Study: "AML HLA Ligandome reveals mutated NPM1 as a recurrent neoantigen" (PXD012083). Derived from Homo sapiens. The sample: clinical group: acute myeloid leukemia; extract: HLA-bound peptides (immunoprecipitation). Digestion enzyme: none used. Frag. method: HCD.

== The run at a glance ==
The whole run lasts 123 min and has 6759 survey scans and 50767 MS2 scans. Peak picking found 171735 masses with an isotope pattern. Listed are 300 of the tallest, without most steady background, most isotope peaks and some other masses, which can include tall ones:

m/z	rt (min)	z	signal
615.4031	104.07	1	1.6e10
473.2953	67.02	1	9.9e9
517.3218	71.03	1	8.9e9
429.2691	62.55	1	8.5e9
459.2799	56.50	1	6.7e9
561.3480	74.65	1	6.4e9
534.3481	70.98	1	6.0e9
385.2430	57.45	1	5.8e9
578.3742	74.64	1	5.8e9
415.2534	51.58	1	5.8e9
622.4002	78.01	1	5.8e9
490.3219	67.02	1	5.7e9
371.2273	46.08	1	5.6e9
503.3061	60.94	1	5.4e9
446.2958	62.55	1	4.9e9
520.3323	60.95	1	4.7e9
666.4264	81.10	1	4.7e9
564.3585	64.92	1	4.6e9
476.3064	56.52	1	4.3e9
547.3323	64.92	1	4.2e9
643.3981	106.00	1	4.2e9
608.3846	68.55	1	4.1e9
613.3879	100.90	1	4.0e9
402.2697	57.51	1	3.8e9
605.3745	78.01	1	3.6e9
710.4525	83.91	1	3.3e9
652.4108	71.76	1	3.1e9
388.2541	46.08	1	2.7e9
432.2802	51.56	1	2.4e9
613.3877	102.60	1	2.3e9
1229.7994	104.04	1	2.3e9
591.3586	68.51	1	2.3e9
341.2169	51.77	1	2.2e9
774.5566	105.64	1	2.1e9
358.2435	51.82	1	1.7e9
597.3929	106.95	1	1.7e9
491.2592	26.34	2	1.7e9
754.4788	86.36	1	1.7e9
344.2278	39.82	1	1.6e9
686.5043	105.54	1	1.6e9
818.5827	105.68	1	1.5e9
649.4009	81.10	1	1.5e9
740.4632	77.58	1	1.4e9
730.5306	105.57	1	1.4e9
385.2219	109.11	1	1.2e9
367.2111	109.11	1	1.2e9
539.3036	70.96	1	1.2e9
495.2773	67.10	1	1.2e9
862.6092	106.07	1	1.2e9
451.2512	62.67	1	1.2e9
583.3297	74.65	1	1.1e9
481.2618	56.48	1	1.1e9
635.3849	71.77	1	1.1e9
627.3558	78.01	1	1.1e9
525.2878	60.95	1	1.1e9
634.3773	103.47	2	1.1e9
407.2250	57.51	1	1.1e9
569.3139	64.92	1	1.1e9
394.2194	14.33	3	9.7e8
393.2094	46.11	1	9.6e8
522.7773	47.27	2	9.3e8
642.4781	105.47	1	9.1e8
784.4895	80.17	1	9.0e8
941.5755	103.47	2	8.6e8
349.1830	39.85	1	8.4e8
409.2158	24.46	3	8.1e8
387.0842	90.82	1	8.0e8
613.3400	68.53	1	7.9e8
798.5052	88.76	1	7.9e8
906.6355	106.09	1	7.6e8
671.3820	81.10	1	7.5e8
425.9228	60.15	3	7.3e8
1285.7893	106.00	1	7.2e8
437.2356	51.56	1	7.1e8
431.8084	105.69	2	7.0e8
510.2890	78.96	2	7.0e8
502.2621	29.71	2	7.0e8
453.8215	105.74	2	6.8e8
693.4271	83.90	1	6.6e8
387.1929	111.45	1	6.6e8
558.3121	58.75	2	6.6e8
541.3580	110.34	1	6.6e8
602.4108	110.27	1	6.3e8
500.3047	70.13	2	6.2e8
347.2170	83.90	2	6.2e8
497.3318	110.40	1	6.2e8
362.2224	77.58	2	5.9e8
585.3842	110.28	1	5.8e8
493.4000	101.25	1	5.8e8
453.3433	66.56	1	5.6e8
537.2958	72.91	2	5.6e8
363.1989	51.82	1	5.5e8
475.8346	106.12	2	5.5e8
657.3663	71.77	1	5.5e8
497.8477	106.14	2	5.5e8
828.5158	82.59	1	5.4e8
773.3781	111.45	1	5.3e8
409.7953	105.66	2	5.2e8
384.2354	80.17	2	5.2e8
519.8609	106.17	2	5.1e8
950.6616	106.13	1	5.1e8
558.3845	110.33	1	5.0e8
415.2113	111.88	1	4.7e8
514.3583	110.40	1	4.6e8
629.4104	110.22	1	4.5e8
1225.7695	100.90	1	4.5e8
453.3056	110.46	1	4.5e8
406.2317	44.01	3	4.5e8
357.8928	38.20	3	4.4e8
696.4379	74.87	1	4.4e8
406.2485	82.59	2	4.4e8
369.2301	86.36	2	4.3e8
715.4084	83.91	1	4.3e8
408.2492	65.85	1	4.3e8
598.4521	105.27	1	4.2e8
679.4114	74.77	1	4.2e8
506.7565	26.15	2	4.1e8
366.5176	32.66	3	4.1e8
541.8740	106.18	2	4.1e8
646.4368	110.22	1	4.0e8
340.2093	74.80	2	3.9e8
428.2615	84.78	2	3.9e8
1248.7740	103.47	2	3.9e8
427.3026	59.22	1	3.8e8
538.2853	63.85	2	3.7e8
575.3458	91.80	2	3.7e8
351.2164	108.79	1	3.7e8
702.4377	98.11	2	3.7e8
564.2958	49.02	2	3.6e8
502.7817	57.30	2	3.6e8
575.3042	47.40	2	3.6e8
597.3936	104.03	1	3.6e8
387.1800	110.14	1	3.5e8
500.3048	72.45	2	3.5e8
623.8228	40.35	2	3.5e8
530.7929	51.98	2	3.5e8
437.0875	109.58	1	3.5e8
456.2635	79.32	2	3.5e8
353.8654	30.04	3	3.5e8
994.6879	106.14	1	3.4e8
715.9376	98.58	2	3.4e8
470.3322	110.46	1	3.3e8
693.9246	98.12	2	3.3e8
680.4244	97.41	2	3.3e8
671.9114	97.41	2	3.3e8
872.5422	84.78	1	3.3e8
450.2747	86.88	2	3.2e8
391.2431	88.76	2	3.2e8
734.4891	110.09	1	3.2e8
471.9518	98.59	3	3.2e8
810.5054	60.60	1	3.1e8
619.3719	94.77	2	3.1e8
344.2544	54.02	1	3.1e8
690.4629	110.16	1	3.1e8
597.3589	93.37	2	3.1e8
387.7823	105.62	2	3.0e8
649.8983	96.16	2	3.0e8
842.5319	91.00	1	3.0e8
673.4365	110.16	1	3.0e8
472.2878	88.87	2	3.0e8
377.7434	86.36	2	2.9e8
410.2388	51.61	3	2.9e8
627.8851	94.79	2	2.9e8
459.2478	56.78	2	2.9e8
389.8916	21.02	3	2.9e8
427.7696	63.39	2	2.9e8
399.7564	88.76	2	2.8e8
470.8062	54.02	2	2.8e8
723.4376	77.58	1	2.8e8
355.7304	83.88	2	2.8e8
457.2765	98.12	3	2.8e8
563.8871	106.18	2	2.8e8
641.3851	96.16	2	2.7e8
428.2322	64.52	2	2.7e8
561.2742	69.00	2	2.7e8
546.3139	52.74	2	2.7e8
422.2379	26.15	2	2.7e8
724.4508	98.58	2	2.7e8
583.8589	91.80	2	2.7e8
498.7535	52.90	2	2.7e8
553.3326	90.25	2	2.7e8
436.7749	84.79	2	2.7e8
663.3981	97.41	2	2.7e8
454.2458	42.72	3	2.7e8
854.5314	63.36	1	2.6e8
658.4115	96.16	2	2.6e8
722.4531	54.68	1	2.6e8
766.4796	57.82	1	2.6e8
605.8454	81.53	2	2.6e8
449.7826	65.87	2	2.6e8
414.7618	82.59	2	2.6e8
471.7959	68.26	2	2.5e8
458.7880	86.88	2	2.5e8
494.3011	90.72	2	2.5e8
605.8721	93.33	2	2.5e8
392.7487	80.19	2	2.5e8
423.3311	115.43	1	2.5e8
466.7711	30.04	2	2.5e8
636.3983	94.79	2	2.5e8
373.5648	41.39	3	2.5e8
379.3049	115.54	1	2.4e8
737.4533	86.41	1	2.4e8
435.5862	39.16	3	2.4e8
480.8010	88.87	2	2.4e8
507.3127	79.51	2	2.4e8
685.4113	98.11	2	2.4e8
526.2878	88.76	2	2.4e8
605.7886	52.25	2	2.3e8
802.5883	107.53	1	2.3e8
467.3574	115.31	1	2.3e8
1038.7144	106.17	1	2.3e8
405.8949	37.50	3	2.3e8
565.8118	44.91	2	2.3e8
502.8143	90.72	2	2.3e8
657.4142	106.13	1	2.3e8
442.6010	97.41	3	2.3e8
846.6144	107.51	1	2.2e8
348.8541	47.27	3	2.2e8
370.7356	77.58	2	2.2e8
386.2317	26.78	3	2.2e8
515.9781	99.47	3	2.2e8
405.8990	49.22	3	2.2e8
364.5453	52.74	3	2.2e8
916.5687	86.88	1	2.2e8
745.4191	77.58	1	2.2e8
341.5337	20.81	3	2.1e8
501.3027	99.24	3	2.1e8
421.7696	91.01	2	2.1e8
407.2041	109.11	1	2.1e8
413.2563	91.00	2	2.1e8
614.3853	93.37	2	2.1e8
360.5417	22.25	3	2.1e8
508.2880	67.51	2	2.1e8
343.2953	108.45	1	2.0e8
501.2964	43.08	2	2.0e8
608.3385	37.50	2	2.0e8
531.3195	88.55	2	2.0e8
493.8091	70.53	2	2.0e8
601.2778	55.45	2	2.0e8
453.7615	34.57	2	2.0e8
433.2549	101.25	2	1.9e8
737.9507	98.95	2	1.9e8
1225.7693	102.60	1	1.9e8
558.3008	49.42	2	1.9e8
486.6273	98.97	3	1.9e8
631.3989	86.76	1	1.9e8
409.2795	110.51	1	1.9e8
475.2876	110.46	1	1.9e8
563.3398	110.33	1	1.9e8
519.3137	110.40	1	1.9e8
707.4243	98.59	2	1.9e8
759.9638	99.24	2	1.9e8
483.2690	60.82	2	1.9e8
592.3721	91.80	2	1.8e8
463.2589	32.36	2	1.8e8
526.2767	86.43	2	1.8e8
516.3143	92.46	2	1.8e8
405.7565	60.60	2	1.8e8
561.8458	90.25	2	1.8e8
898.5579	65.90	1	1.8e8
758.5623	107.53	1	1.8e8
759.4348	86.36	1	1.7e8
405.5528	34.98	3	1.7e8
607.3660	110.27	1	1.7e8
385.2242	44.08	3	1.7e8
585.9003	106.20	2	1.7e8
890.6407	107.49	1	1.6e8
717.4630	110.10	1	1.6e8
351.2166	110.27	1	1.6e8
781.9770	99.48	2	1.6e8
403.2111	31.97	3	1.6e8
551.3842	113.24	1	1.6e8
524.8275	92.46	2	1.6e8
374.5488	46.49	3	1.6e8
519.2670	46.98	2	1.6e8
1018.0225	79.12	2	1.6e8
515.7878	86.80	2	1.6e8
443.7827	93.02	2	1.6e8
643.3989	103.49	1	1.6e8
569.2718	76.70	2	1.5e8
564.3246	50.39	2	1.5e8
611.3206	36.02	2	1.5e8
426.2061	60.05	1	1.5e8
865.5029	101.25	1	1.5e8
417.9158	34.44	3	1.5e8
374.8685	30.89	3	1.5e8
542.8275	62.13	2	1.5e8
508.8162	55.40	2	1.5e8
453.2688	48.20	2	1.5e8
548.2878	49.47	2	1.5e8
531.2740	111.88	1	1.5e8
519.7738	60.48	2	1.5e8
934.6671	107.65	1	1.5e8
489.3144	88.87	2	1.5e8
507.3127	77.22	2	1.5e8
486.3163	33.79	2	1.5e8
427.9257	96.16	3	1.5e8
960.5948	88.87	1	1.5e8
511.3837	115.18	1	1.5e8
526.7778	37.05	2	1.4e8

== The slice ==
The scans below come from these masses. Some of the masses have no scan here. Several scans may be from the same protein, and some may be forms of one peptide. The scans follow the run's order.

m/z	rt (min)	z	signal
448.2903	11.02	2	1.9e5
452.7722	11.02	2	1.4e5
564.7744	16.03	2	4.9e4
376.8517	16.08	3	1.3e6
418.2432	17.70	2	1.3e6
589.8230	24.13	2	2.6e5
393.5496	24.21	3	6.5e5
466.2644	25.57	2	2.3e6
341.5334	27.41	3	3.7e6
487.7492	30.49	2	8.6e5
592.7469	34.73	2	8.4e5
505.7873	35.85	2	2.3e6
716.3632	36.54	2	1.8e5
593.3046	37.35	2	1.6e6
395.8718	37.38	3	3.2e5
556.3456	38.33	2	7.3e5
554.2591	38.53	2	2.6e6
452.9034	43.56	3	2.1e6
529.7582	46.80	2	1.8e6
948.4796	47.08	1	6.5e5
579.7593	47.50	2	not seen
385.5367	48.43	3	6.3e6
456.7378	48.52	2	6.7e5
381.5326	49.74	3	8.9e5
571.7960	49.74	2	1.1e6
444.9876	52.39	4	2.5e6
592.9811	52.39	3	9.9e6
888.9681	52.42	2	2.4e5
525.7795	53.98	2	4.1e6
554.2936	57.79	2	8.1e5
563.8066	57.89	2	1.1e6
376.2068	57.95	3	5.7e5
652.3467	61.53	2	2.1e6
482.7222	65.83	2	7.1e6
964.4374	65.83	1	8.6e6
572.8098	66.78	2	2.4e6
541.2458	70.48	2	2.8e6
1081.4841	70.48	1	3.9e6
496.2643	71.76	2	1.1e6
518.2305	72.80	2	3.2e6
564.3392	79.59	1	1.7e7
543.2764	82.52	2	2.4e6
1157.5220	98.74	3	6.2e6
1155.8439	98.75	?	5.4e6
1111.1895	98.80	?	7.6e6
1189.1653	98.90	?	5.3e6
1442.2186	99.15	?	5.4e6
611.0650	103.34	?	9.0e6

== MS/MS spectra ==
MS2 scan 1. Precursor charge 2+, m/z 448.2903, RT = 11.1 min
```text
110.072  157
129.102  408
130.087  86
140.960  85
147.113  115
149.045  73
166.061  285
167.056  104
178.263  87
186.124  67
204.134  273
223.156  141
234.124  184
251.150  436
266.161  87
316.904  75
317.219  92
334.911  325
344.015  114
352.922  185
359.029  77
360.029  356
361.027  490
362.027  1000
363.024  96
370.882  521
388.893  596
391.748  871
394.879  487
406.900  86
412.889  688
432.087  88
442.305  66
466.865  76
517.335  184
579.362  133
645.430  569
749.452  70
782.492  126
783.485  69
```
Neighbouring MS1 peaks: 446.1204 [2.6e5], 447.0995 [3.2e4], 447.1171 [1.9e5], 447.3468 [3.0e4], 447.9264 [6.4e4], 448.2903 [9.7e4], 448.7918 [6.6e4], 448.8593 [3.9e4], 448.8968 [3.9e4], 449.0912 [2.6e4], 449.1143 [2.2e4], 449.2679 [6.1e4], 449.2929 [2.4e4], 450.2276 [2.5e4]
Assigned peaks:
- 391.748: y7^2+
- 645.430: y6
- 251.150: b2
- 129.102: y1-18
- 204.134: y2
- 517.335: y5
- 110.072: immonium H
- 223.156: a2
- 579.362: b5
- 782.492: y7
- 147.113: y1
- 317.219: y3
- 130.087: y1-17
- 186.124: y2-18
- 442.305: int KSLI
Ranking: {"IHKSLIGK": 0.99}

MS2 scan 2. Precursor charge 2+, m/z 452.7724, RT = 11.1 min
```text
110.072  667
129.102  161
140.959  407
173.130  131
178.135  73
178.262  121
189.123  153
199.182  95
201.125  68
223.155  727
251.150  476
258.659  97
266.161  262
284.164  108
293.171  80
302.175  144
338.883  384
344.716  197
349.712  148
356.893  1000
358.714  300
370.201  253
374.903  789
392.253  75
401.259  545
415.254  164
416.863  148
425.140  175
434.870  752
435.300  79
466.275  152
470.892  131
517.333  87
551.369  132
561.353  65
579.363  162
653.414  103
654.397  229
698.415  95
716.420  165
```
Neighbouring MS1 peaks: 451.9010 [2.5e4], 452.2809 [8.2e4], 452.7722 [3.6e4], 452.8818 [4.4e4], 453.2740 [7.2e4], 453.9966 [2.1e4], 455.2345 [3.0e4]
Assigned peaks:
- 223.155: a2
- 110.072: immonium H
- 251.150: b2
- 358.714: b6^2+
- 370.201: b3-18
- 654.397: y6
- 716.420: b6
- 415.254: b7^2+
- 189.123: y2
- 466.275: int IHKS
- 349.712: b6-18^2+
- 302.175: b5^2+
- 258.659: b4^2+
- 698.415: b6-18
- 517.333: y5
- 293.171: b5-18^2+
Ranking: {"HIHKSLIG": 0.95}

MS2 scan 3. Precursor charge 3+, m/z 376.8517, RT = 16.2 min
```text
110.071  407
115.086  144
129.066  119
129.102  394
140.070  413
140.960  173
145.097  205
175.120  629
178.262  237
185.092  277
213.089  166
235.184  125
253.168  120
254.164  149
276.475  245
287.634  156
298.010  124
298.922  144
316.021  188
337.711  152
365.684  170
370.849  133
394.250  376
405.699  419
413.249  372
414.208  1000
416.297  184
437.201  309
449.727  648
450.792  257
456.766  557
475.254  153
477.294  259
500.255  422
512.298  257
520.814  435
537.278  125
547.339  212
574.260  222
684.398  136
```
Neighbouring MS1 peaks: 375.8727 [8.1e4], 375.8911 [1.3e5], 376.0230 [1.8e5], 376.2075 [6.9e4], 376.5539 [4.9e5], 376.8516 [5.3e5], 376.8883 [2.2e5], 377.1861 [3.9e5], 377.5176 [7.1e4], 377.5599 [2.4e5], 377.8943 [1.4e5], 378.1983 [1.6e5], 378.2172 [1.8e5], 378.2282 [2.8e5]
Assigned peaks:
- 414.208: y6^2+
- 449.727: y7^2+
- 175.120: y1
- 500.255: y8^2+
- 405.699: y6-17^2+
- 110.071: immonium H
- 437.201: y3
- 276.475: y6^3+
- 574.260: y4
- 365.684: y5^2+
- 213.089: b2-18
- 287.634: y4^2+
- 370.849: precursor-18^3+
- 537.278: b5-18
Ranking: {"ETAPRHMMR": 0.99}

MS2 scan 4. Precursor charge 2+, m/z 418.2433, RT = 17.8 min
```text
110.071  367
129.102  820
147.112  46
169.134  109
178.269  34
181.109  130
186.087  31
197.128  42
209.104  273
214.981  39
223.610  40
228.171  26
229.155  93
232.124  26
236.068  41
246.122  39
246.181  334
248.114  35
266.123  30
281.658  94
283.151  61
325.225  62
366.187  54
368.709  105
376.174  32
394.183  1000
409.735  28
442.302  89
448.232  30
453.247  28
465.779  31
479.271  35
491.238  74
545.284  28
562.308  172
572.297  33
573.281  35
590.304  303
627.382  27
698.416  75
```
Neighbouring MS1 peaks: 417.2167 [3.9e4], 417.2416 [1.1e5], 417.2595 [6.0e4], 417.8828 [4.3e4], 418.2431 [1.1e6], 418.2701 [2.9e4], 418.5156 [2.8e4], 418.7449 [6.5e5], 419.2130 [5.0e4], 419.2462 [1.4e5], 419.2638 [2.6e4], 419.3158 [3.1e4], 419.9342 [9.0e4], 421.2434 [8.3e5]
Assigned peaks:
- 394.183: b4
- 110.071: immonium H
- 246.181: y2
- 590.304: b6
- 209.104: b2
- 562.308: a6
- 181.109: a2
- 169.134: int PV-28
- 229.155: y2-17
- 442.302: y4
- 698.416: y7
- 491.238: b5
- 325.225: int PVK
- 366.187: a4
- 197.128: int PV
- 246.122: b5^2+
- 248.114: b3-18
- 573.281: b6-17
- 572.297: b6-18
- 376.174: b4-18
- 186.087: int GQ
- 266.123: b3
- 627.382: y6
- 228.171: y2-18
Ranking: {"HAGQPVKV": 0.99}

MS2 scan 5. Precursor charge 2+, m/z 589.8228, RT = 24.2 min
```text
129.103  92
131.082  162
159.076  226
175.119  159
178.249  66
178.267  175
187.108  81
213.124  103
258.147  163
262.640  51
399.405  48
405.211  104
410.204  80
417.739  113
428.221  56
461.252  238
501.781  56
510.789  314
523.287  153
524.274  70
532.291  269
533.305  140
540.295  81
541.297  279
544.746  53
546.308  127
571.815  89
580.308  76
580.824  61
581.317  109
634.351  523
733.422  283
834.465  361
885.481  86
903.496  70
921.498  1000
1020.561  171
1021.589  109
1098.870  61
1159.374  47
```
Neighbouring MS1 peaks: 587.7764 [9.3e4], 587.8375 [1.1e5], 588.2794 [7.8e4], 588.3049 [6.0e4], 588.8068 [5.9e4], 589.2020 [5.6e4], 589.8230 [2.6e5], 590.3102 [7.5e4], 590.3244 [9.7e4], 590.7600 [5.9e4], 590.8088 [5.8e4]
Assigned peaks:
- 921.498: y8
- 634.351: y5
- 834.465: y7
- 510.789: y9^2+
- 733.422: y6
- 461.252: y8^2+
- 159.076: b2
- 1020.561: y9
- 258.147: b3
- 131.082: a2
- 175.119: y1
- 533.305: y4
- 546.308: y10^2+
- 417.739: y7^2+
- 581.317: precursor-17^2+
- 405.211: y3
- 187.108: int VS
- 903.496: y8-18
- 580.824: precursor-18^2+
- 428.221: b5-18
- 501.781: y9-18^2+
Ranking: {"SAVSTVTKTER": 0.99}

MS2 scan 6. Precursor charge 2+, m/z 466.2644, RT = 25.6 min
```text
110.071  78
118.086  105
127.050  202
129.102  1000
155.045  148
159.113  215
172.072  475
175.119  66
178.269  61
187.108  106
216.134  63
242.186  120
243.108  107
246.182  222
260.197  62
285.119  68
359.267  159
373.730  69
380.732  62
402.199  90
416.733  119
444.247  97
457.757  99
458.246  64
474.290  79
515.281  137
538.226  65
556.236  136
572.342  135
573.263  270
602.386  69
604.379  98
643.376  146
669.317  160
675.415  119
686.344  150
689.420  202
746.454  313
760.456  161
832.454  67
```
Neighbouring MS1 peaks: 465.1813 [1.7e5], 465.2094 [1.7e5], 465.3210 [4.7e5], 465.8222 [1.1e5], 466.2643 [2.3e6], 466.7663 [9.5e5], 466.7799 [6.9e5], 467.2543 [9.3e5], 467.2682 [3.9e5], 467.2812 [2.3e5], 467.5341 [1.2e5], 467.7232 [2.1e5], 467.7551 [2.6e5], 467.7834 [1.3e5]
Assigned peaks:
- 172.072: b2
- 573.263: b6
- 246.182: y2
- 689.420: y6
- 760.456: y7
- 669.317: b7-17
- 359.267: y3
- 686.344: b7
- 155.045: b2-17
- 556.236: b6-17
- 242.186: int LK
- 243.108: b3
- 118.086: y1
- 457.757: precursor-17^2+
- 444.247: int SKDL
- 402.199: int ASKD
- 474.290: y4
- 602.386: y5
- 216.134: int SK
- 380.732: y7^2+
Ranking: {"GNASKDLKV": 0.99}

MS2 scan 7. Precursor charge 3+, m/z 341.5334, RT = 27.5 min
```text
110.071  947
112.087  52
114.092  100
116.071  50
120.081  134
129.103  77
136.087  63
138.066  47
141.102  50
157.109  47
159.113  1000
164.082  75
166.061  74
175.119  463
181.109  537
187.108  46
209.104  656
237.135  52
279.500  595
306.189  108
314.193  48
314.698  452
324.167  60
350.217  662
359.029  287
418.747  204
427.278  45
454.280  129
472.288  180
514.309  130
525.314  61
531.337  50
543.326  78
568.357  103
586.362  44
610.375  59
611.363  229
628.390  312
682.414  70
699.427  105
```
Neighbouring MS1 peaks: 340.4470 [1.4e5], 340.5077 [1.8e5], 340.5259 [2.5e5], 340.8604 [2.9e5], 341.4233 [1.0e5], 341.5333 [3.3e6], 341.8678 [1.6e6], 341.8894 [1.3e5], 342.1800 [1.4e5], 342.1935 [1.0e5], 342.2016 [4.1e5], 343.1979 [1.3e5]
Assigned peaks:
- 159.113: a2
- 110.071: immonium H
- 350.217: y6^2+
- 209.104: int HA
- 279.500: y7^3+
- 181.109: int HA-28
- 175.119: y1
- 314.698: y5^2+
- 628.390: y5
- 611.363: y5-17
- 418.747: y7^2+
- 514.309: y4-17
- 454.280: int PSLR
- 306.189: y5-17^2+
- 699.427: y6
- 324.167: b3
- 610.375: y5-18
- 112.087: immonium R-17
- 237.135: int VH
- 531.337: y4
- 314.193: y2-17
- 157.109: y1-18
- 187.108: b2
- 427.278: y3-17
Ranking: {"SVHAPSLRR": 0.99}

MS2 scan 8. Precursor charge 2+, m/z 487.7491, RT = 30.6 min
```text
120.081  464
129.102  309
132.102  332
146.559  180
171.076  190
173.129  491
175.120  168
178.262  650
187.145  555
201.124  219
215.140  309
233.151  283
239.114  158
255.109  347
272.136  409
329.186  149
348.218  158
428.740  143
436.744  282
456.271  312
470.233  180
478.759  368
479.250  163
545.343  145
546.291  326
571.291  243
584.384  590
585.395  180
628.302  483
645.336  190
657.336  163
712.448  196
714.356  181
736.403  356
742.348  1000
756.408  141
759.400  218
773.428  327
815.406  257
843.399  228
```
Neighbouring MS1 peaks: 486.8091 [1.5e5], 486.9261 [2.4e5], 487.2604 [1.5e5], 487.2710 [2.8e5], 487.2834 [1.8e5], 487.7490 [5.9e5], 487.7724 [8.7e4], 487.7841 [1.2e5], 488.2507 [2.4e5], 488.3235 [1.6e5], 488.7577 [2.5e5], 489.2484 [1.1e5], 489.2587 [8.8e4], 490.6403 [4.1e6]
Assigned peaks:
- 742.348: b7
- 628.302: b6
- 272.136: b2
- 255.109: b2-17
- 132.102: y1
- 215.140: y2-18
- 233.151: y2
- 815.406: a8
- 571.291: b5
- 843.399: b8
- 714.356: a7
- 470.233: b4
- 329.186: y3-18
Ranking: {"DRPTTGNTL": 0.99}

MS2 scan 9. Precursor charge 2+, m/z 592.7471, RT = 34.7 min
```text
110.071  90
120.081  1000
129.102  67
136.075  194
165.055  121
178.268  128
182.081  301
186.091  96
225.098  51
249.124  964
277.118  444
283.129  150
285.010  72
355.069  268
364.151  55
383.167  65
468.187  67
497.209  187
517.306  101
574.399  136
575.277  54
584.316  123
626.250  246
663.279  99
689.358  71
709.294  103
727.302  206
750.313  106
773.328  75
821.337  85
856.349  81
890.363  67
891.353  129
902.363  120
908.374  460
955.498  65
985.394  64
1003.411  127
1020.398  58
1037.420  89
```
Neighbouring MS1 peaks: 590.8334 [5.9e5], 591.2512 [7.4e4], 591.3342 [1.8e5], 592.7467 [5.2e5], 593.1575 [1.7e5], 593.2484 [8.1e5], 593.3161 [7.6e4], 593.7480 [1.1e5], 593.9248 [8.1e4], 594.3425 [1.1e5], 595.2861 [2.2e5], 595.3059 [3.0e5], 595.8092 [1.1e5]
Assigned peaks:
- 120.081: immonium F
- 249.124: a2
- 908.374: y8
- 277.118: b2
- 182.081: y1
- 136.075: immonium Y
- 283.129: y2
- 891.353: y8-17
- 1003.411: b9
- 902.363: b8
- 750.313: y6
- 663.279: y5
- 110.071: immonium H
- 1037.420: y9
- 821.337: y7
- 773.328: b7
- 890.363: y8-18
- 468.187: int SHNE
- 383.167: int SASH
- 985.394: b9-18
- 1020.398: y9-17
- 364.151: b3
- 225.098: int SH
Ranking: {"FESASHNETY": 0.99}

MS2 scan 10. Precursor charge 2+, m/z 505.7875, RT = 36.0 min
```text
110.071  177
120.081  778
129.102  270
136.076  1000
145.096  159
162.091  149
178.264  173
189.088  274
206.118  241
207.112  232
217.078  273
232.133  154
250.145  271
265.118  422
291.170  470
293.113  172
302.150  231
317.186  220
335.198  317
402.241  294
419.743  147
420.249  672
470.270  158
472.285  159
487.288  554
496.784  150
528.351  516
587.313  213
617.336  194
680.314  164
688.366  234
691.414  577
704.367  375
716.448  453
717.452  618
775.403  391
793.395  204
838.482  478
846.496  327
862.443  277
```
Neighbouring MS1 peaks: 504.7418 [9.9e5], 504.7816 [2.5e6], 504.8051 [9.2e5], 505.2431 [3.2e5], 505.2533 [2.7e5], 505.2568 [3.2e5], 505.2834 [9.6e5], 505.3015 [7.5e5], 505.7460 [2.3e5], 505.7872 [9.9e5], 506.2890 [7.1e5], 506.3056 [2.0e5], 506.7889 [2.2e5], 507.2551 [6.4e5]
Assigned peaks:
- 136.076: immonium Y
- 120.081: immonium F
- 691.414: y6
- 528.351: y5
- 838.482: y7
- 129.102: y1-18
- 302.150: b3-18
- 145.096: a2
- 470.270: y8^2+
- 496.784: precursor-18^2+
- 419.743: y7^2+
Ranking: {"ATFYGPVKK": 0.95}

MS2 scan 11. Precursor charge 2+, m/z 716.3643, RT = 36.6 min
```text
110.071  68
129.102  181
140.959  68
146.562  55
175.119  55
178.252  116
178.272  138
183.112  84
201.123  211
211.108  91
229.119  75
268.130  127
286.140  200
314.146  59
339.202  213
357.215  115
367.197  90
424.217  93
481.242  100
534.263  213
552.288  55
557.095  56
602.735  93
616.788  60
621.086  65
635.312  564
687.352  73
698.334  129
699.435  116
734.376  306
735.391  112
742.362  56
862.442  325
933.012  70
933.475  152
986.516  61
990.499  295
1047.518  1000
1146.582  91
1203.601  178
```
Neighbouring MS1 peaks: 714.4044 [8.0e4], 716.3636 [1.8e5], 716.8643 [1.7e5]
Assigned peaks:
- 1047.518: y11
- 635.312: y6
- 862.442: y8
- 734.376: y7
- 990.499: y10
- 534.263: y5
- 201.123: a2
- 286.140: b3
- 1203.601: y13
- 933.475: y9
- 698.334: b8
- 268.130: b3-18
- 481.242: b6-18
- 424.217: b5-18
- 1146.582: y12
- 211.108: b2-18
- 367.197: b4-18
- 229.119: b2
- 314.146: int GGAQ
- 175.119: y1
- 552.288: b7-18
Ranking: {"EVGVGGAQVTGSNTR": 0.99}

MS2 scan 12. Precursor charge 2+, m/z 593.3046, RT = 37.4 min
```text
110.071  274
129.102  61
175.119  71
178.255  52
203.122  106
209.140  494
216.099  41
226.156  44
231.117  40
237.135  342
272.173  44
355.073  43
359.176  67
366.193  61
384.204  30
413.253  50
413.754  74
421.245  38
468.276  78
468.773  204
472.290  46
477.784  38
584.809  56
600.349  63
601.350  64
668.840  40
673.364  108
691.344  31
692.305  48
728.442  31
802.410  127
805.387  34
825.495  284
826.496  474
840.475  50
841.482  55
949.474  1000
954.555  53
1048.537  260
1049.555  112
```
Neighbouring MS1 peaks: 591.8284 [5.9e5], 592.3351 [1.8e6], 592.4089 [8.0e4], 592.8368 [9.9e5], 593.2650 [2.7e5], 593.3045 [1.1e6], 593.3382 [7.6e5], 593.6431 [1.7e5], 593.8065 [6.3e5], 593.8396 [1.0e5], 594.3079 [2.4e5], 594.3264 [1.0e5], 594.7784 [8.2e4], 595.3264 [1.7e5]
Assigned peaks:
- 949.474: y8
- 209.140: a2
- 237.135: b2
- 110.071: immonium H
- 1048.537: y9
- 802.410: y7
- 673.364: y6
- 175.119: y1
- 366.193: b3-18
- 472.290: y4
- 384.204: b3
Ranking: {"HVFESNPSIR": 0.99}

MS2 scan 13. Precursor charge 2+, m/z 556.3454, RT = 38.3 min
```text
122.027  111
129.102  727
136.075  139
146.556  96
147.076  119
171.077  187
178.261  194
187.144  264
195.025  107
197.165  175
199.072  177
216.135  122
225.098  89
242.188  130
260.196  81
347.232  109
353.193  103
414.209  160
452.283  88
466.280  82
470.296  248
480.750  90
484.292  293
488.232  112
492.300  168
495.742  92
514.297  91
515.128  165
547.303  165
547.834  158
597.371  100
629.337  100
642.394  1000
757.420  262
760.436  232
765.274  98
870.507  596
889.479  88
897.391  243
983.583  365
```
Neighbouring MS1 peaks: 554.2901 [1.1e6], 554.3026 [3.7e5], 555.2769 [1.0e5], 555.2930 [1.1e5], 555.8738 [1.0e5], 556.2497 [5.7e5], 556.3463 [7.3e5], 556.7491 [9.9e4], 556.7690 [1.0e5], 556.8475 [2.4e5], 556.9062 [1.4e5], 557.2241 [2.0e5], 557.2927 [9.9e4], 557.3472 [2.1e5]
Assigned peaks:
- 642.394: y5
- 870.507: y7
- 983.583: y8
- 757.420: y6
- 470.296: b4
- 492.300: y8^2+
- 547.834: precursor-17^2+
- 242.188: b2
- 452.283: b4-18
- 260.196: y2
Ranking: {"KLLDPERKL": 0.75, "KLLDPIREK": 0.25}
The fragments do not clearly separate these candidates.

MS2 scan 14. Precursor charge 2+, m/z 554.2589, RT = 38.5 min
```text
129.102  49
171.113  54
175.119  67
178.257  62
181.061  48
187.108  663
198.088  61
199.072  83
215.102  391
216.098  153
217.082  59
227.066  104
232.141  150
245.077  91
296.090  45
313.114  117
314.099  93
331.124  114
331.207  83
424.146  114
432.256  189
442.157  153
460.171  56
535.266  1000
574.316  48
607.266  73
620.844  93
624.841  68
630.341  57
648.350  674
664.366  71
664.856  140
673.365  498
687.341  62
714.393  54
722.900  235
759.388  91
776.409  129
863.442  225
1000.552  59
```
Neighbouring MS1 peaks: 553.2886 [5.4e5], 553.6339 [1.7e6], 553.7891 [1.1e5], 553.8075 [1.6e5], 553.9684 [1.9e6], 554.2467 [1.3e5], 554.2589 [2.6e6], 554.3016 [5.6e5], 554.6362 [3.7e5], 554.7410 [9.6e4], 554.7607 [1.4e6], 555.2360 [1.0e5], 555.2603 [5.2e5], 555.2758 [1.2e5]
Assigned peaks:
- 535.266: y5
- 648.350: y6
- 863.442: y8
- 432.256: y4
- 216.098: int SQ
- 442.157: b4-18
- 232.141: y2
- 776.409: y7
- 313.114: int DSQ-18
- 331.124: int DSQ
- 227.066: b2-18
- 314.099: b3-18
- 759.388: y7-17
- 245.077: b2
- 331.207: y3
- 175.119: y1
- 198.088: int SQ-18
- 217.082: a2
- 630.341: y6-18
- 460.171: b4
Ranking: {"EDSQICTVGR": 0.99}

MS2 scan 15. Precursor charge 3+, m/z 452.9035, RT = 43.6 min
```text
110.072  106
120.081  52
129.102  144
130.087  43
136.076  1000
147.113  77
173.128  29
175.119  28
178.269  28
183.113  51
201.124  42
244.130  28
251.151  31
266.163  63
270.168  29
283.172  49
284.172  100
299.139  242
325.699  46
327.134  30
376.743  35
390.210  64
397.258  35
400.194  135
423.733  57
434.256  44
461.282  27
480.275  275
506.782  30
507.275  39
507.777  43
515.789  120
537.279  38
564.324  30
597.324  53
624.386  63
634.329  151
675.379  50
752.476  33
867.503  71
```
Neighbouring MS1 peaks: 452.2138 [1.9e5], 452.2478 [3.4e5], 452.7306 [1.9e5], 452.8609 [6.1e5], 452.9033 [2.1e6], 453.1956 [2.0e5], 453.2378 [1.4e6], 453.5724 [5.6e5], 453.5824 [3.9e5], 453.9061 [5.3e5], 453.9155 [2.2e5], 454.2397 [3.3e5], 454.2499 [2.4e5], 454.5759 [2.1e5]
Assigned peaks:
- 136.076: immonium Y
- 299.139: a2
- 129.102: y1-18
- 515.789: y8^2+
- 110.072: immonium H
- 284.172: y2
- 147.113: y1
- 867.503: y7
- 266.163: y2-18
- 624.386: y5
- 597.324: y9^2+
- 434.256: y7^2+
- 130.087: y1-17
- 507.777: y8-17^2+ isotope
- 507.275: y8-17^2+
- 537.279: b8^2+
- 397.258: y3
- 376.743: y6^2+
- 752.476: y6
- 251.151: int IH
- 506.782: y8-18^2+
- 327.134: b2
- 244.130: int DK
Ranking: {"YYYDKNIIHK": 0.99}

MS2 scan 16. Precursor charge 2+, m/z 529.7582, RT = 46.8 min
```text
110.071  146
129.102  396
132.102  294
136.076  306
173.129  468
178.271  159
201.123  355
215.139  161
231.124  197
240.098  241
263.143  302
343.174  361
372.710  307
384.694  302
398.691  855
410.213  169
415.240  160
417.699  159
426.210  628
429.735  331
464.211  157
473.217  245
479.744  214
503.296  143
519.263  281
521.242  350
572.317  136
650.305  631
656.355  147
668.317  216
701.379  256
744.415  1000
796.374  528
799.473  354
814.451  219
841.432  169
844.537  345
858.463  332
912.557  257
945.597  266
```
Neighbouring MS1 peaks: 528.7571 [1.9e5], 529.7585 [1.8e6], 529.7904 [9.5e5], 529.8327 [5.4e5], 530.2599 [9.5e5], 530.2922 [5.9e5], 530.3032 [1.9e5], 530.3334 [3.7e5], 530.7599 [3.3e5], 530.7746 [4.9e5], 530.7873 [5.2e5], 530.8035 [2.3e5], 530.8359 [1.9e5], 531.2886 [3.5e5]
Assigned peaks:
- 398.691: b6^2+
- 650.305: b5-18
- 796.374: b6
- 521.242: precursor-17^2+
- 136.076: immonium Y
- 263.143: y2
- 132.102: y1
- 240.098: b2
- 668.317: b5
- 410.213: y6^2+
- 464.211: b7^2+
- 656.355: y5
- 110.071: immonium H
Ranking: {"[-17.0265]-QQYKHQML": 0.99}

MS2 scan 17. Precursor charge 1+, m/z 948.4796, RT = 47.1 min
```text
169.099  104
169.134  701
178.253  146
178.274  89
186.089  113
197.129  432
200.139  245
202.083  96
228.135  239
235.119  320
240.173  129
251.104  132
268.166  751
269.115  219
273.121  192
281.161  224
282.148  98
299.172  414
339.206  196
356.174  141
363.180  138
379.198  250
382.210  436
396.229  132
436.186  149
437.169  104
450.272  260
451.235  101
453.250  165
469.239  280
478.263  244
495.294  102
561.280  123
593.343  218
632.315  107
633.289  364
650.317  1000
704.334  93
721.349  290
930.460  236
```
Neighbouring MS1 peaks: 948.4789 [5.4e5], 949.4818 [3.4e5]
Assigned peaks:
- 650.317: y6
- 268.166: int VAP
- 169.134: int PV-28
- 382.210: int PVAN
- 197.129: int PV
- 299.172: b3
- 633.289: y6-17
- 721.349: y7
- 469.239: int PVANS
- 379.198: b4-17
- 200.139: a2
- 478.263: b5-17
- 228.135: b2
- 269.115: y2
- 339.206: int APVA
- 273.121: int ANS
- 436.186: y4-18
- 251.104: y2-18
- 396.229: b4
- 186.089: int AN
- 169.099: int AP
- 437.169: y4-17
- 495.294: b5
- 202.083: int NS
- 704.334: y7-17
Ranking: {"QVAPVANSY": 0.99}

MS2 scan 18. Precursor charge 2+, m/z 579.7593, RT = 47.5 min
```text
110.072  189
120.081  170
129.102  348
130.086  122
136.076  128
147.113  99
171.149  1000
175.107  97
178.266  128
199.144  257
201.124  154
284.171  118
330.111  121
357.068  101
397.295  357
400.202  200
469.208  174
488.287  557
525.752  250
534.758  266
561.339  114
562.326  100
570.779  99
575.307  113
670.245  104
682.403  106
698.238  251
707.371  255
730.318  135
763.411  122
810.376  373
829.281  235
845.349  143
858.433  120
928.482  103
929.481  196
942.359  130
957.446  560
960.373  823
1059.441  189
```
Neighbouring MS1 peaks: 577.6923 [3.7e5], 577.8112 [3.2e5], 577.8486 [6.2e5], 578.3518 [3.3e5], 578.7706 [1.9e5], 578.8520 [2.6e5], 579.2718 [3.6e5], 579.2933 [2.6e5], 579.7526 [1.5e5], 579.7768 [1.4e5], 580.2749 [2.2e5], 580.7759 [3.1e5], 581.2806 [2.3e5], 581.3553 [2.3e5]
Assigned peaks:
- 171.149: a2
- 960.373: y8
- 199.144: b2
- 400.202: y3
- 1059.441: y9
- 110.072: immonium H
- 845.349: y7
- 730.318: y6
- 942.359: y8-18
Ranking: {"VVDDSNEHML": 0.98}

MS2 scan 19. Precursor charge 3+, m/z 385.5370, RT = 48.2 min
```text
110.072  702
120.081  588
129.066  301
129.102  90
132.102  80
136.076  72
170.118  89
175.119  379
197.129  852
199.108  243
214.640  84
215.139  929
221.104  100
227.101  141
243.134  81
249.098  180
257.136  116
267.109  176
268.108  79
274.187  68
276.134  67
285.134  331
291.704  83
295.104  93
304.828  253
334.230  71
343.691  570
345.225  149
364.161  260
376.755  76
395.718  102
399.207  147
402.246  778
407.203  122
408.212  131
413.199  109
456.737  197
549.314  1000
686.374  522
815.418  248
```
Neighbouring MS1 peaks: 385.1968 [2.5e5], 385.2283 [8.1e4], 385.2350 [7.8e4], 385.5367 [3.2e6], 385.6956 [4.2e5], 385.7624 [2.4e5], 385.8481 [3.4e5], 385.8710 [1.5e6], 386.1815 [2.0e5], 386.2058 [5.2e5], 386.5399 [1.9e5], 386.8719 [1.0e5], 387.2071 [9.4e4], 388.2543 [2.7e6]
Assigned peaks:
- 549.314: y5
- 215.139: a2
- 402.246: y4
- 110.072: immonium H
- 120.081: immonium F
- 343.691: y6^2+
- 686.374: y6
- 175.119: y1
- 285.134: int HF
- 129.066: int GA
- 364.161: int PEH
- 304.828: y8^3+
- 815.418: y7
- 199.108: int PE-28
- 456.737: y8^2+
- 249.098: int EH-18
- 267.109: int EH
- 345.225: y3
- 399.207: y7-18^2+
- 227.101: int PE
- 408.212: y7^2+
- 243.134: b2
- 274.187: y2
- 276.134: int FGA
Ranking: {"EIPEHFGAVR": 0.99}

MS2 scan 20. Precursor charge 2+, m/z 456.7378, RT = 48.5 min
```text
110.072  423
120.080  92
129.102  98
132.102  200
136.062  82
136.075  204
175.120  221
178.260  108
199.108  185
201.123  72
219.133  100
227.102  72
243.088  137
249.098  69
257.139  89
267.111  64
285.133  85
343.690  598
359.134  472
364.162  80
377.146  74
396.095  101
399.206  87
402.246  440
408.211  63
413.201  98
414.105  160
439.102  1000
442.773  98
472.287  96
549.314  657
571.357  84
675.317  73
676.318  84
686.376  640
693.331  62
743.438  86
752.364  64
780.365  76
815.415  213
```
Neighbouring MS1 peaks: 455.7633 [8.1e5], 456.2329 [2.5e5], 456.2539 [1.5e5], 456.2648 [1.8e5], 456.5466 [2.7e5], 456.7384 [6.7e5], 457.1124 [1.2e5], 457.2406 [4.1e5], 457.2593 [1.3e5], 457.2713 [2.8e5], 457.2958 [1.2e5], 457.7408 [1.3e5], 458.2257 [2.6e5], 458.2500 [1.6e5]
Relative to scan 19, the neutral mass is about 242.13 Da lighter. Recurring here: that scan's y1, y4, y5, y6, y6^2+, y7 and y7^2+.
Assigned peaks:
- 549.314: y5
- 686.376: y6
- 343.690: y6^2+
- 402.246: y4
- 110.072: immonium H
- 175.120: y1
- 815.415: y7
- 199.108: a2
- 120.080: immonium F
- 257.139: int HF-28
- 399.206: y7-18^2+
- 285.133: int HF
- 364.162: b3
- 227.102: b2
- 249.098: int EH-18
- 267.111: int EH
- 408.211: y7^2+
Ranking: {"PEHFGAVR": 0.99}

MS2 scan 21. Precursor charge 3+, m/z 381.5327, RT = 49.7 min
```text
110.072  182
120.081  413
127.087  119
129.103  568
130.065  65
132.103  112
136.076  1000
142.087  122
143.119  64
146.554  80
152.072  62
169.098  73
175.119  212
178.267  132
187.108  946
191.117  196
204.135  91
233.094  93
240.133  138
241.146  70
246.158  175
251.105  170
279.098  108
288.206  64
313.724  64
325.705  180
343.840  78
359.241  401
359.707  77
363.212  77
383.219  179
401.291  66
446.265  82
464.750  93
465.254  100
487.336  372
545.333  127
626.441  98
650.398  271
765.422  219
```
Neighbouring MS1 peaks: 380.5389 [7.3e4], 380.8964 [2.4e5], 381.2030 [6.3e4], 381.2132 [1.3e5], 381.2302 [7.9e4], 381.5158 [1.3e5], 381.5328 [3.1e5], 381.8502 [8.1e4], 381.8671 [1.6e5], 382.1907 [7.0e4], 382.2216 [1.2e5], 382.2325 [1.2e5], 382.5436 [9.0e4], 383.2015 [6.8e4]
Assigned peaks:
- 136.076: immonium Y
- 187.108: a2
- 359.241: y3
- 487.336: y4
- 650.398: y5
- 765.422: y6
- 175.119: y1
- 325.705: y5^2+
- 383.219: y6^2+
- 246.158: y2
- 251.105: int YD-28
- 279.098: int YD
- 465.254: y7^2+ isotope
- 464.750: y7^2+
Ranking: {"DVYDYKIAR": 0.99}

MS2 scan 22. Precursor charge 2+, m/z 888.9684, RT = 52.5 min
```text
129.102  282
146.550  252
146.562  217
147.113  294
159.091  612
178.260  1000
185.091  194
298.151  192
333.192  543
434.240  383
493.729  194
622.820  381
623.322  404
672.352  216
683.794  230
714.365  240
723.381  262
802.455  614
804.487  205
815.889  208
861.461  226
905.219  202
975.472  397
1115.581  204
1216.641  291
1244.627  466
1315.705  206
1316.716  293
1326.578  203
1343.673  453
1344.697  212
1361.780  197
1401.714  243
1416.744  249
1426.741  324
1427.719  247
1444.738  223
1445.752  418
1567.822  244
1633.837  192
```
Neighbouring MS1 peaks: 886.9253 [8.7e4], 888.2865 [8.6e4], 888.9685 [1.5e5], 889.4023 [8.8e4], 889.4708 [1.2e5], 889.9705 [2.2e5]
Assigned peaks:
- 802.455: b6
- 159.091: immonium W
- 333.192: y2
- 1244.627: b10
- 623.322: b10^2+ isotope
- 975.472: y8
- 434.240: y3
- 622.820: b10^2+
- 1426.741: b12-18
- 147.113: y1
- 129.102: y1-18
- 1416.744: a12
- 1427.719: b12-17
- 714.365: b12-17^2+
- 1444.738: b12
- 672.352: b11^2+
- 1115.581: b9
- 185.091: int PS
Ranking: {"FKRELQPSEEVTWK": 0.99}

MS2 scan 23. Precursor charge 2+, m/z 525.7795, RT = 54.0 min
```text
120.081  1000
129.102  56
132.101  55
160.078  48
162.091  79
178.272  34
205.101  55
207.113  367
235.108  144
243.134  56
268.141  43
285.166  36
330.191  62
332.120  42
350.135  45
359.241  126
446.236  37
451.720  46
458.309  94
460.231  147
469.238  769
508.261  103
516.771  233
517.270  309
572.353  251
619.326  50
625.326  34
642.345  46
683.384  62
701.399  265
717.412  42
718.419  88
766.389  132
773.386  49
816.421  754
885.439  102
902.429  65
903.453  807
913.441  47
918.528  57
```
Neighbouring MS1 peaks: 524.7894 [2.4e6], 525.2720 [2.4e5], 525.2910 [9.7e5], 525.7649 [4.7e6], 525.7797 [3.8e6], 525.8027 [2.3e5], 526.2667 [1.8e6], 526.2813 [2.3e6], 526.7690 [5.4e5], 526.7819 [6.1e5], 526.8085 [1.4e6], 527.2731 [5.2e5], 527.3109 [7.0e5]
Assigned peaks: nothing assigned
Ranking: unidentified
Some peaks fit a peptide that may have been co-isolated: FSDENVRAI [z=2] - y1 132.101, b2 235.108, b3 350.135, y3 359.241, y4 458.309, y5 572.353, y6 701.399, y7 816.421, y8 903.453

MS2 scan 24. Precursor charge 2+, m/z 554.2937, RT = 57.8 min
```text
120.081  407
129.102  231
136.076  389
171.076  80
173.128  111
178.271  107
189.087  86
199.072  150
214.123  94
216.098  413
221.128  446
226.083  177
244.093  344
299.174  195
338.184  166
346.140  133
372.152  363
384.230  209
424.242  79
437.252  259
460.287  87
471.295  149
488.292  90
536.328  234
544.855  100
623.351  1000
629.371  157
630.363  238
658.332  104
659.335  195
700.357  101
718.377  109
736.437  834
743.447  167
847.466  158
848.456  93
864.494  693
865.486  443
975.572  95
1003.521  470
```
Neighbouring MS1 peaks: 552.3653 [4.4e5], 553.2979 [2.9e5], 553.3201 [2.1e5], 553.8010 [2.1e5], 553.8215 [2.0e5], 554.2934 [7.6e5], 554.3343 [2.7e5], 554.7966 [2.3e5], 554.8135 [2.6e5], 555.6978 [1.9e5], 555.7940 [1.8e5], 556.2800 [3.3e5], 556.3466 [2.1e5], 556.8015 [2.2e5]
Assigned peaks:
- 623.351: y5
- 736.437: y6
- 864.494: y7
- 216.098: a2
- 136.076: immonium Y
- 372.152: b3
- 244.093: b2
- 437.252: y3
- 226.083: b2-18
- 338.184: y2
- 847.466: y7-17
- 424.242: y7-17^2+
Ranking: {"NEQLSVVRY": 0.99}

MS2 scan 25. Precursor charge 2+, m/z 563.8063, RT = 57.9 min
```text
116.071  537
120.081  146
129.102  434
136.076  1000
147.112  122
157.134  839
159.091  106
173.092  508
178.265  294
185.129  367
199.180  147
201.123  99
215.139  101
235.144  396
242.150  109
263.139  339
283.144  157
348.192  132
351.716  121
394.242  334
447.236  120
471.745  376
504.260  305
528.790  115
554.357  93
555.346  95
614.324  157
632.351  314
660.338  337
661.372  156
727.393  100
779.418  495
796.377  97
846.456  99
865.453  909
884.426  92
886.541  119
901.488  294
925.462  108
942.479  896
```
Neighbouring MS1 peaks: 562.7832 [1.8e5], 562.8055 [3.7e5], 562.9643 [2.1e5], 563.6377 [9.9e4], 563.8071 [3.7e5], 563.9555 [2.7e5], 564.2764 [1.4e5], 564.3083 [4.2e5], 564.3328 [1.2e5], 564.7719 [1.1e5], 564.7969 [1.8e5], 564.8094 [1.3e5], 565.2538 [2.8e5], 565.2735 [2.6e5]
Assigned peaks:
- 136.076: immonium Y
- 942.479: y7
- 157.134: a2
- 779.418: y6
- 129.102: y1-18
- 471.745: y7^2+
- 185.129: b2
- 632.351: y5
- 504.260: y4
- 120.081: immonium F
- 348.192: b3
- 147.112: y1
- 447.236: y3
- 925.462: y7-17
- 159.091: immonium W
Ranking: {"AIYFKGNWK": 0.98}

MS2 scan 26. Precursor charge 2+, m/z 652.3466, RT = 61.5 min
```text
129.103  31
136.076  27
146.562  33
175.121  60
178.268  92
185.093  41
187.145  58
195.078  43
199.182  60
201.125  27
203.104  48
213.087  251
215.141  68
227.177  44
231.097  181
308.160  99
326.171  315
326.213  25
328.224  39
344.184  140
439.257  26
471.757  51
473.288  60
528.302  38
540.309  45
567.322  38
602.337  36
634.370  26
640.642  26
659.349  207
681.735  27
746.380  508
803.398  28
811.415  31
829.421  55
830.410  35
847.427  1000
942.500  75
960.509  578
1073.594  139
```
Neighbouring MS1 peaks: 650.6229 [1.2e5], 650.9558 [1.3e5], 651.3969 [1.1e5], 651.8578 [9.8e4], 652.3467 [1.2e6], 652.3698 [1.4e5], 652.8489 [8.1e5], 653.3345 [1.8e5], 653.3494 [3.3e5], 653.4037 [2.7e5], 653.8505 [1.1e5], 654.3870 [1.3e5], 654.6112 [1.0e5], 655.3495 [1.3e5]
Assigned peaks:
- 847.427: y8
- 960.509: y9
- 746.380: y7
- 326.171: b3-18
- 213.087: b2-18
- 659.349: y6
- 231.097: b2
- 344.184: b3
- 1073.594: y10
- 942.500: y9-18
- 215.141: int TI
- 199.182: int IL-28
- 473.288: y4
- 175.121: y1
- 187.145: int TI-28
- 829.421: y8-18
- 471.757: y9-18^2+
- 203.104: a2
- 540.309: b5-18
- 227.177: int IL
- 328.224: int TIL
- 528.302: y10-18^2+
- 602.337: y5
- 830.410: y8-17
- 439.257: b4-18
Ranking: {"ETILTSGENLAR": 0.99}

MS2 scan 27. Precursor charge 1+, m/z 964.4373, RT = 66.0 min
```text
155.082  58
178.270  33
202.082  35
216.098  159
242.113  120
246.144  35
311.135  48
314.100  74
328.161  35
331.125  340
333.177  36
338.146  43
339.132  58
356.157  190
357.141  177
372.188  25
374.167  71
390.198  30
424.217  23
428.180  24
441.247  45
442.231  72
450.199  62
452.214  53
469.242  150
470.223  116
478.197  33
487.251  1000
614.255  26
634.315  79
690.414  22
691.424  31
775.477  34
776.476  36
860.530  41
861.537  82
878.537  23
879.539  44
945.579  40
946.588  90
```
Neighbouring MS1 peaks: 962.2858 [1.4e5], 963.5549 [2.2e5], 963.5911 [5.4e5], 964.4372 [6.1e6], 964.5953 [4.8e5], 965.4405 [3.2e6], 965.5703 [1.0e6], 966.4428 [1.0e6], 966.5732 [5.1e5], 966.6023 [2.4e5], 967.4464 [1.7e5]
Assigned peaks:
- 487.251: y5
- 331.125: b3
- 356.157: int PGSN
- 216.098: b2
- 469.242: y5-18
- 242.113: int PGS
- 470.223: y5-17
- 634.315: y6
- 450.199: a4
- 155.082: int PG
- 333.177: y3
- 202.082: int SN
- 246.144: y2
- 478.197: b4
- 390.198: y4
- 614.255: b6-18
- 372.188: y4-18
Ranking: {"SQDFPGSNL": 0.99}

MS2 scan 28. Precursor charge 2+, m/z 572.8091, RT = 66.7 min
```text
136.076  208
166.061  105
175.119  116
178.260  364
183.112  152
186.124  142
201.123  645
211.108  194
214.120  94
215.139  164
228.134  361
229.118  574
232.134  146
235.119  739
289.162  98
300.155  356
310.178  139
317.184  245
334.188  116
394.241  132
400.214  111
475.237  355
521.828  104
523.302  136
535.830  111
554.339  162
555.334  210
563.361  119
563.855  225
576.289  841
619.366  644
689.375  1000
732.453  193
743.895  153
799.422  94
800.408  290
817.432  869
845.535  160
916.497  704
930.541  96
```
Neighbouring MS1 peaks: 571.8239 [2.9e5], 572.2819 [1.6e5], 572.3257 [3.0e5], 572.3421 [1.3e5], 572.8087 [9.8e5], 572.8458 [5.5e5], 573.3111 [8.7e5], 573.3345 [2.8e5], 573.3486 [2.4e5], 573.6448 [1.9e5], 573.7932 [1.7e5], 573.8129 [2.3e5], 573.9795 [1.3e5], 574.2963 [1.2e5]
Assigned peaks:
- 689.375: y5
- 817.432: y6
- 576.289: y4
- 916.497: y7
- 201.123: a2
- 229.118: b2
- 228.134: int VQ
- 475.237: y3
- 800.408: y6-17
- 211.108: b2-18
- 215.139: int IT
- 310.178: b3-18
- 175.119: y1
- 400.214: y6-18^2+
- 289.162: y2
- 799.422: y6-18
Ranking: {"EVVQITWNR": 0.99}

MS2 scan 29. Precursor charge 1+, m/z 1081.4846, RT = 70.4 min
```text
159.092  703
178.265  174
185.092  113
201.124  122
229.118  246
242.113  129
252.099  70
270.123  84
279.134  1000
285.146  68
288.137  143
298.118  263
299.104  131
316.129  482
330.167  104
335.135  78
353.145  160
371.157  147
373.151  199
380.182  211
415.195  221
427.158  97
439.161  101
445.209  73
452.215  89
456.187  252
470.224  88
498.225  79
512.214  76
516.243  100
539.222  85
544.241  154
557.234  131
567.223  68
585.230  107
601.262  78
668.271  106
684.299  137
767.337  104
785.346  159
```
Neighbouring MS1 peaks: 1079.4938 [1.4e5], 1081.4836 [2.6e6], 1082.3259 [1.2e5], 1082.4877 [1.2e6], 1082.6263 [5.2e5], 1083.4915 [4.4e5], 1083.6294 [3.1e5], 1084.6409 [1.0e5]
Assigned peaks:
- 279.134: y2
- 159.092: immonium W
- 316.129: int EW
- 298.118: int EW-18
- 229.118: b2
- 415.195: b3
- 380.182: y3
- 373.151: int WEG
- 785.346: b7-18
- 544.241: b4
- 288.137: int EW-28
- 684.299: b6-18
- 201.124: a2
- 516.243: a4
- 601.262: b5
Ranking: {"VEWEGTTPY": 0.99}

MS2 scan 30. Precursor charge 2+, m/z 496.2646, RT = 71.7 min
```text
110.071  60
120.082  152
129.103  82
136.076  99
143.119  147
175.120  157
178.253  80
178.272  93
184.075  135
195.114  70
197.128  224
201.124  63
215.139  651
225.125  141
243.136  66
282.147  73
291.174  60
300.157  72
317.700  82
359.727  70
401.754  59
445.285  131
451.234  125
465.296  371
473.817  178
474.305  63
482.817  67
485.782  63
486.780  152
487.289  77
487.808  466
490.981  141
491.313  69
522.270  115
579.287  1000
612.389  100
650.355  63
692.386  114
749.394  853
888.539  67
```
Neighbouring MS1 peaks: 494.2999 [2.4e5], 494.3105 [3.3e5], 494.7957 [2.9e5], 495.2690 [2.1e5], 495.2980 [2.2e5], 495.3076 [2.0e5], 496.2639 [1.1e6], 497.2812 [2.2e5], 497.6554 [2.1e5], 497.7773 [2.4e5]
Assigned peaks:
- 579.287: y5
- 749.394: y7
- 215.139: a2
- 175.120: y1
- 120.082: immonium F
- 225.125: b2-18
- 451.234: y3
- 522.270: y4
- 692.386: y6
- 282.147: b3-18
- 300.157: b3
- 243.136: b2
Ranking: {"EIGLGAFER": 0.99}

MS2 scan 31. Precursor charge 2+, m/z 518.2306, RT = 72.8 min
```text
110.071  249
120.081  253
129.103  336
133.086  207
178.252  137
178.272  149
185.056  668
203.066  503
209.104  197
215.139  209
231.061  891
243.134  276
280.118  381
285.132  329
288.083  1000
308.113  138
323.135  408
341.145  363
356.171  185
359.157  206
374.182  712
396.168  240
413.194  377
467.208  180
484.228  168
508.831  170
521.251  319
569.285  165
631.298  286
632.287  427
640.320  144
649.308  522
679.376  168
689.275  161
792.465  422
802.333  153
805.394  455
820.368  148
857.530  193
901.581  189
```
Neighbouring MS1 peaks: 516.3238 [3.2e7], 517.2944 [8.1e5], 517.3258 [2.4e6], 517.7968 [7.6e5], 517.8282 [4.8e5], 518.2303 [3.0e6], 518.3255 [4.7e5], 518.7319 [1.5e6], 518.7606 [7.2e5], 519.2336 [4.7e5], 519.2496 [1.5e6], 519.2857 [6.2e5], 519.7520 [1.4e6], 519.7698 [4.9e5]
Assigned peaks:
- 288.083: b3
- 231.061: b2
- 374.182: y3
- 649.308: y5
- 203.066: a2
- 805.394: y7
- 632.287: y5-17
- 413.194: int QFH
- 521.251: y4
- 120.081: immonium F
- 110.071: immonium H
- 209.104: int HA
- 356.171: y3-18
- 484.228: int QFHA
Ranking: {"DDGVQFHAF": 0.99}

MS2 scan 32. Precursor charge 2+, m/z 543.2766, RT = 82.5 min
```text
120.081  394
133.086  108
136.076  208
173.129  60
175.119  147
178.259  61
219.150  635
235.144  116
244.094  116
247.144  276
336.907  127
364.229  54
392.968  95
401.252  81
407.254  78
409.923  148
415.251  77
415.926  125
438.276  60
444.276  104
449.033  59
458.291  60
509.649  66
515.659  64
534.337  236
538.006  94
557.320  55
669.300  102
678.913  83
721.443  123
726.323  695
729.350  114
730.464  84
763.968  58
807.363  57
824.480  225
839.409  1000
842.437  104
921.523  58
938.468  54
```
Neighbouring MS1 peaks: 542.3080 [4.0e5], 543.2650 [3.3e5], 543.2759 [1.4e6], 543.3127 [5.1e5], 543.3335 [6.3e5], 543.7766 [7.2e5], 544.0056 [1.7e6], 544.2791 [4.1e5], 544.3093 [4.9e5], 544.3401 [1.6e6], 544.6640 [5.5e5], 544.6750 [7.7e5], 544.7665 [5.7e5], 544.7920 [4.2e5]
Assigned peaks:
- 839.409: y7
- 726.323: y6
- 219.150: a2
- 120.081: immonium F
- 247.144: b2
- 136.076: immonium Y
- 175.119: y1
- 669.300: y5
- 938.468: y8
Ranking: {"FVIGCYLDR": 0.99}

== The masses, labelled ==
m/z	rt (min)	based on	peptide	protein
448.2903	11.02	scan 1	IHKSLIGK	H2AZ1 (or a close relative)
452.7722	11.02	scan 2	HIHKSLIG	H2AZ1 (or a close relative)
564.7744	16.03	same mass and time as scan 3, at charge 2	ETAPRHMMR	YLPM1
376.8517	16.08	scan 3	ETAPRHMMR	YLPM1
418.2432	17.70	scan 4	HAGQPVKV	EFTUD2
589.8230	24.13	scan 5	SAVSTVTKTER	SMTN
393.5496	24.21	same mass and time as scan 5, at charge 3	SAVSTVTKTER	SMTN
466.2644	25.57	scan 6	GNASKDLKV	H2AZ1 (or a close relative)
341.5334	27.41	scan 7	SVHAPSLRR	AURKB
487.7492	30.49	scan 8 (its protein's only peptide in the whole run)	DRPTTGNTL	MICU1 (rests on one peptide)
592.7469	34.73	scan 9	FESASHNETY	AURKB
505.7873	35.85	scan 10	ATFYGPVKK	CUL3
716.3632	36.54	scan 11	EVGVGGAQVTGSNTR	CUL3
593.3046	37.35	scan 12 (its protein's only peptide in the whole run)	HVFESNPSIR	NRF1 (rests on one peptide)
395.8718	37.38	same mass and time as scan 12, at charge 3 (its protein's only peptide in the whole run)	HVFESNPSIR	NRF1 (rests on one peptide)
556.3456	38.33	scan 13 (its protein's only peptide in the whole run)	KLLDPERKL (uncertain)	FAM47DP, if the peptide is right (rests on one peptide)
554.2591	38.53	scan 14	EDSQICTVGR	EFTUD2
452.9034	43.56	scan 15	YYYDKNIIHK	ETS2 (or a close relative)
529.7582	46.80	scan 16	[-17.0265]-QQYKHQML	YLPM1
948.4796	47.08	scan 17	QVAPVANSY	ETS2
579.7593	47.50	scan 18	VVDDSNEHML	EML3
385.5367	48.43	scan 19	EIPEHFGAVR	EML3
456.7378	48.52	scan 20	PEHFGAVR	EML3
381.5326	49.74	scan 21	DVYDYKIAR	PAF1
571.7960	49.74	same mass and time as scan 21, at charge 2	DVYDYKIAR	PAF1
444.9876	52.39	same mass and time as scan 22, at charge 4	FKRELQPSEEVTWK	NDUFB1
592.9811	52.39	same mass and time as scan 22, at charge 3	FKRELQPSEEVTWK	NDUFB1
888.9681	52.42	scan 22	FKRELQPSEEVTWK	NDUFB1
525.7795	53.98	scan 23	unknown	-
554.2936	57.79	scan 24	NEQLSVVRY	EML3
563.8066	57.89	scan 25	AIYFKGNWK	SERPINB1
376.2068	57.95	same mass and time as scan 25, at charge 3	AIYFKGNWK	SERPINB1
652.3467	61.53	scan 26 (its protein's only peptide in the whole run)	ETILTSGENLAR	LANCL1 (rests on one peptide)
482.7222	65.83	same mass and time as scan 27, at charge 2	SQDFPGSNL	ETS2
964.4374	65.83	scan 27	SQDFPGSNL	ETS2
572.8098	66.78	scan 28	EVVQITWNR	EFTUD2
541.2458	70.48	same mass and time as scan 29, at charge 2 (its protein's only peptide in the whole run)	VEWEGTTPY	PHF19 (rests on one peptide)
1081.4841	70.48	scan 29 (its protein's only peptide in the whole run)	VEWEGTTPY	PHF19 (rests on one peptide)
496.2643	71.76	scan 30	EIGLGAFER	EML3
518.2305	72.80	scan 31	DDGVQFHAF	EFTUD2
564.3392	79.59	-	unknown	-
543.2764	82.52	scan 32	FVIGCYLDR	NDUFB1
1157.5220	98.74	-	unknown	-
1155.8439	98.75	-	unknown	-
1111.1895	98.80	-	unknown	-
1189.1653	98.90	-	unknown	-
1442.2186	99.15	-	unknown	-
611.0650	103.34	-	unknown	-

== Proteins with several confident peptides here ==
- Scans 1, 2 and 6: 3 peptides of Histone H2A.Z (H2AZ1, P0C0S5). These scans cover residues 71-79 and 113-121 of its 128 residues. Each could also come from a close relative.
- Scans 3 and 16: 2 peptides of YLP motif-containing protein 1 (YLPM1, P49750). These scans cover residues 121-128 and 1988-1996 of its 2146 residues.
- Scans 4, 14, 28 and 31: 4 peptides of 116 kDa U5 small nuclear ribonucleoprotein component (EFTUD2, Q15029). These scans cover residues 485-493, 502-509, 520-529 and 703-711 of its 972 residues.
- Scans 7 and 9: 2 peptides of Aurora kinase B (AURKB, Q96GD4). These scans cover residues 222-230 and 273-282 of its 344 residues.
- Scans 10 and 11: 2 peptides of Cullin-3 (CUL3, Q13618). These scans cover residues 561-569 and 574-588 of its 768 residues.
- Scans 15, 17 and 27: 3 peptides of Protein C-ets-2 (ETS2, P15036). These scans cover residues 11-19, 255-263 and 423-432 of its 469 residues. 1 of the peptides could also come from a close relative.
- Scans 18, 19, 20, 24 and 30: 5 peptides of Echinoderm microtubule-associated protein-like 3 (EML3, Q32P44). These scans cover residues 352-360, 378-387, 552-561 and 680-688 of its 896 residues.
- Scans 22 and 32: 2 peptides of NADH dehydrogenase [ubiquinone] 1 beta subcomplex subunit 1 (NDUFB1, O75438). These scans cover residues 21-29 and 45-58 of its 58 residues.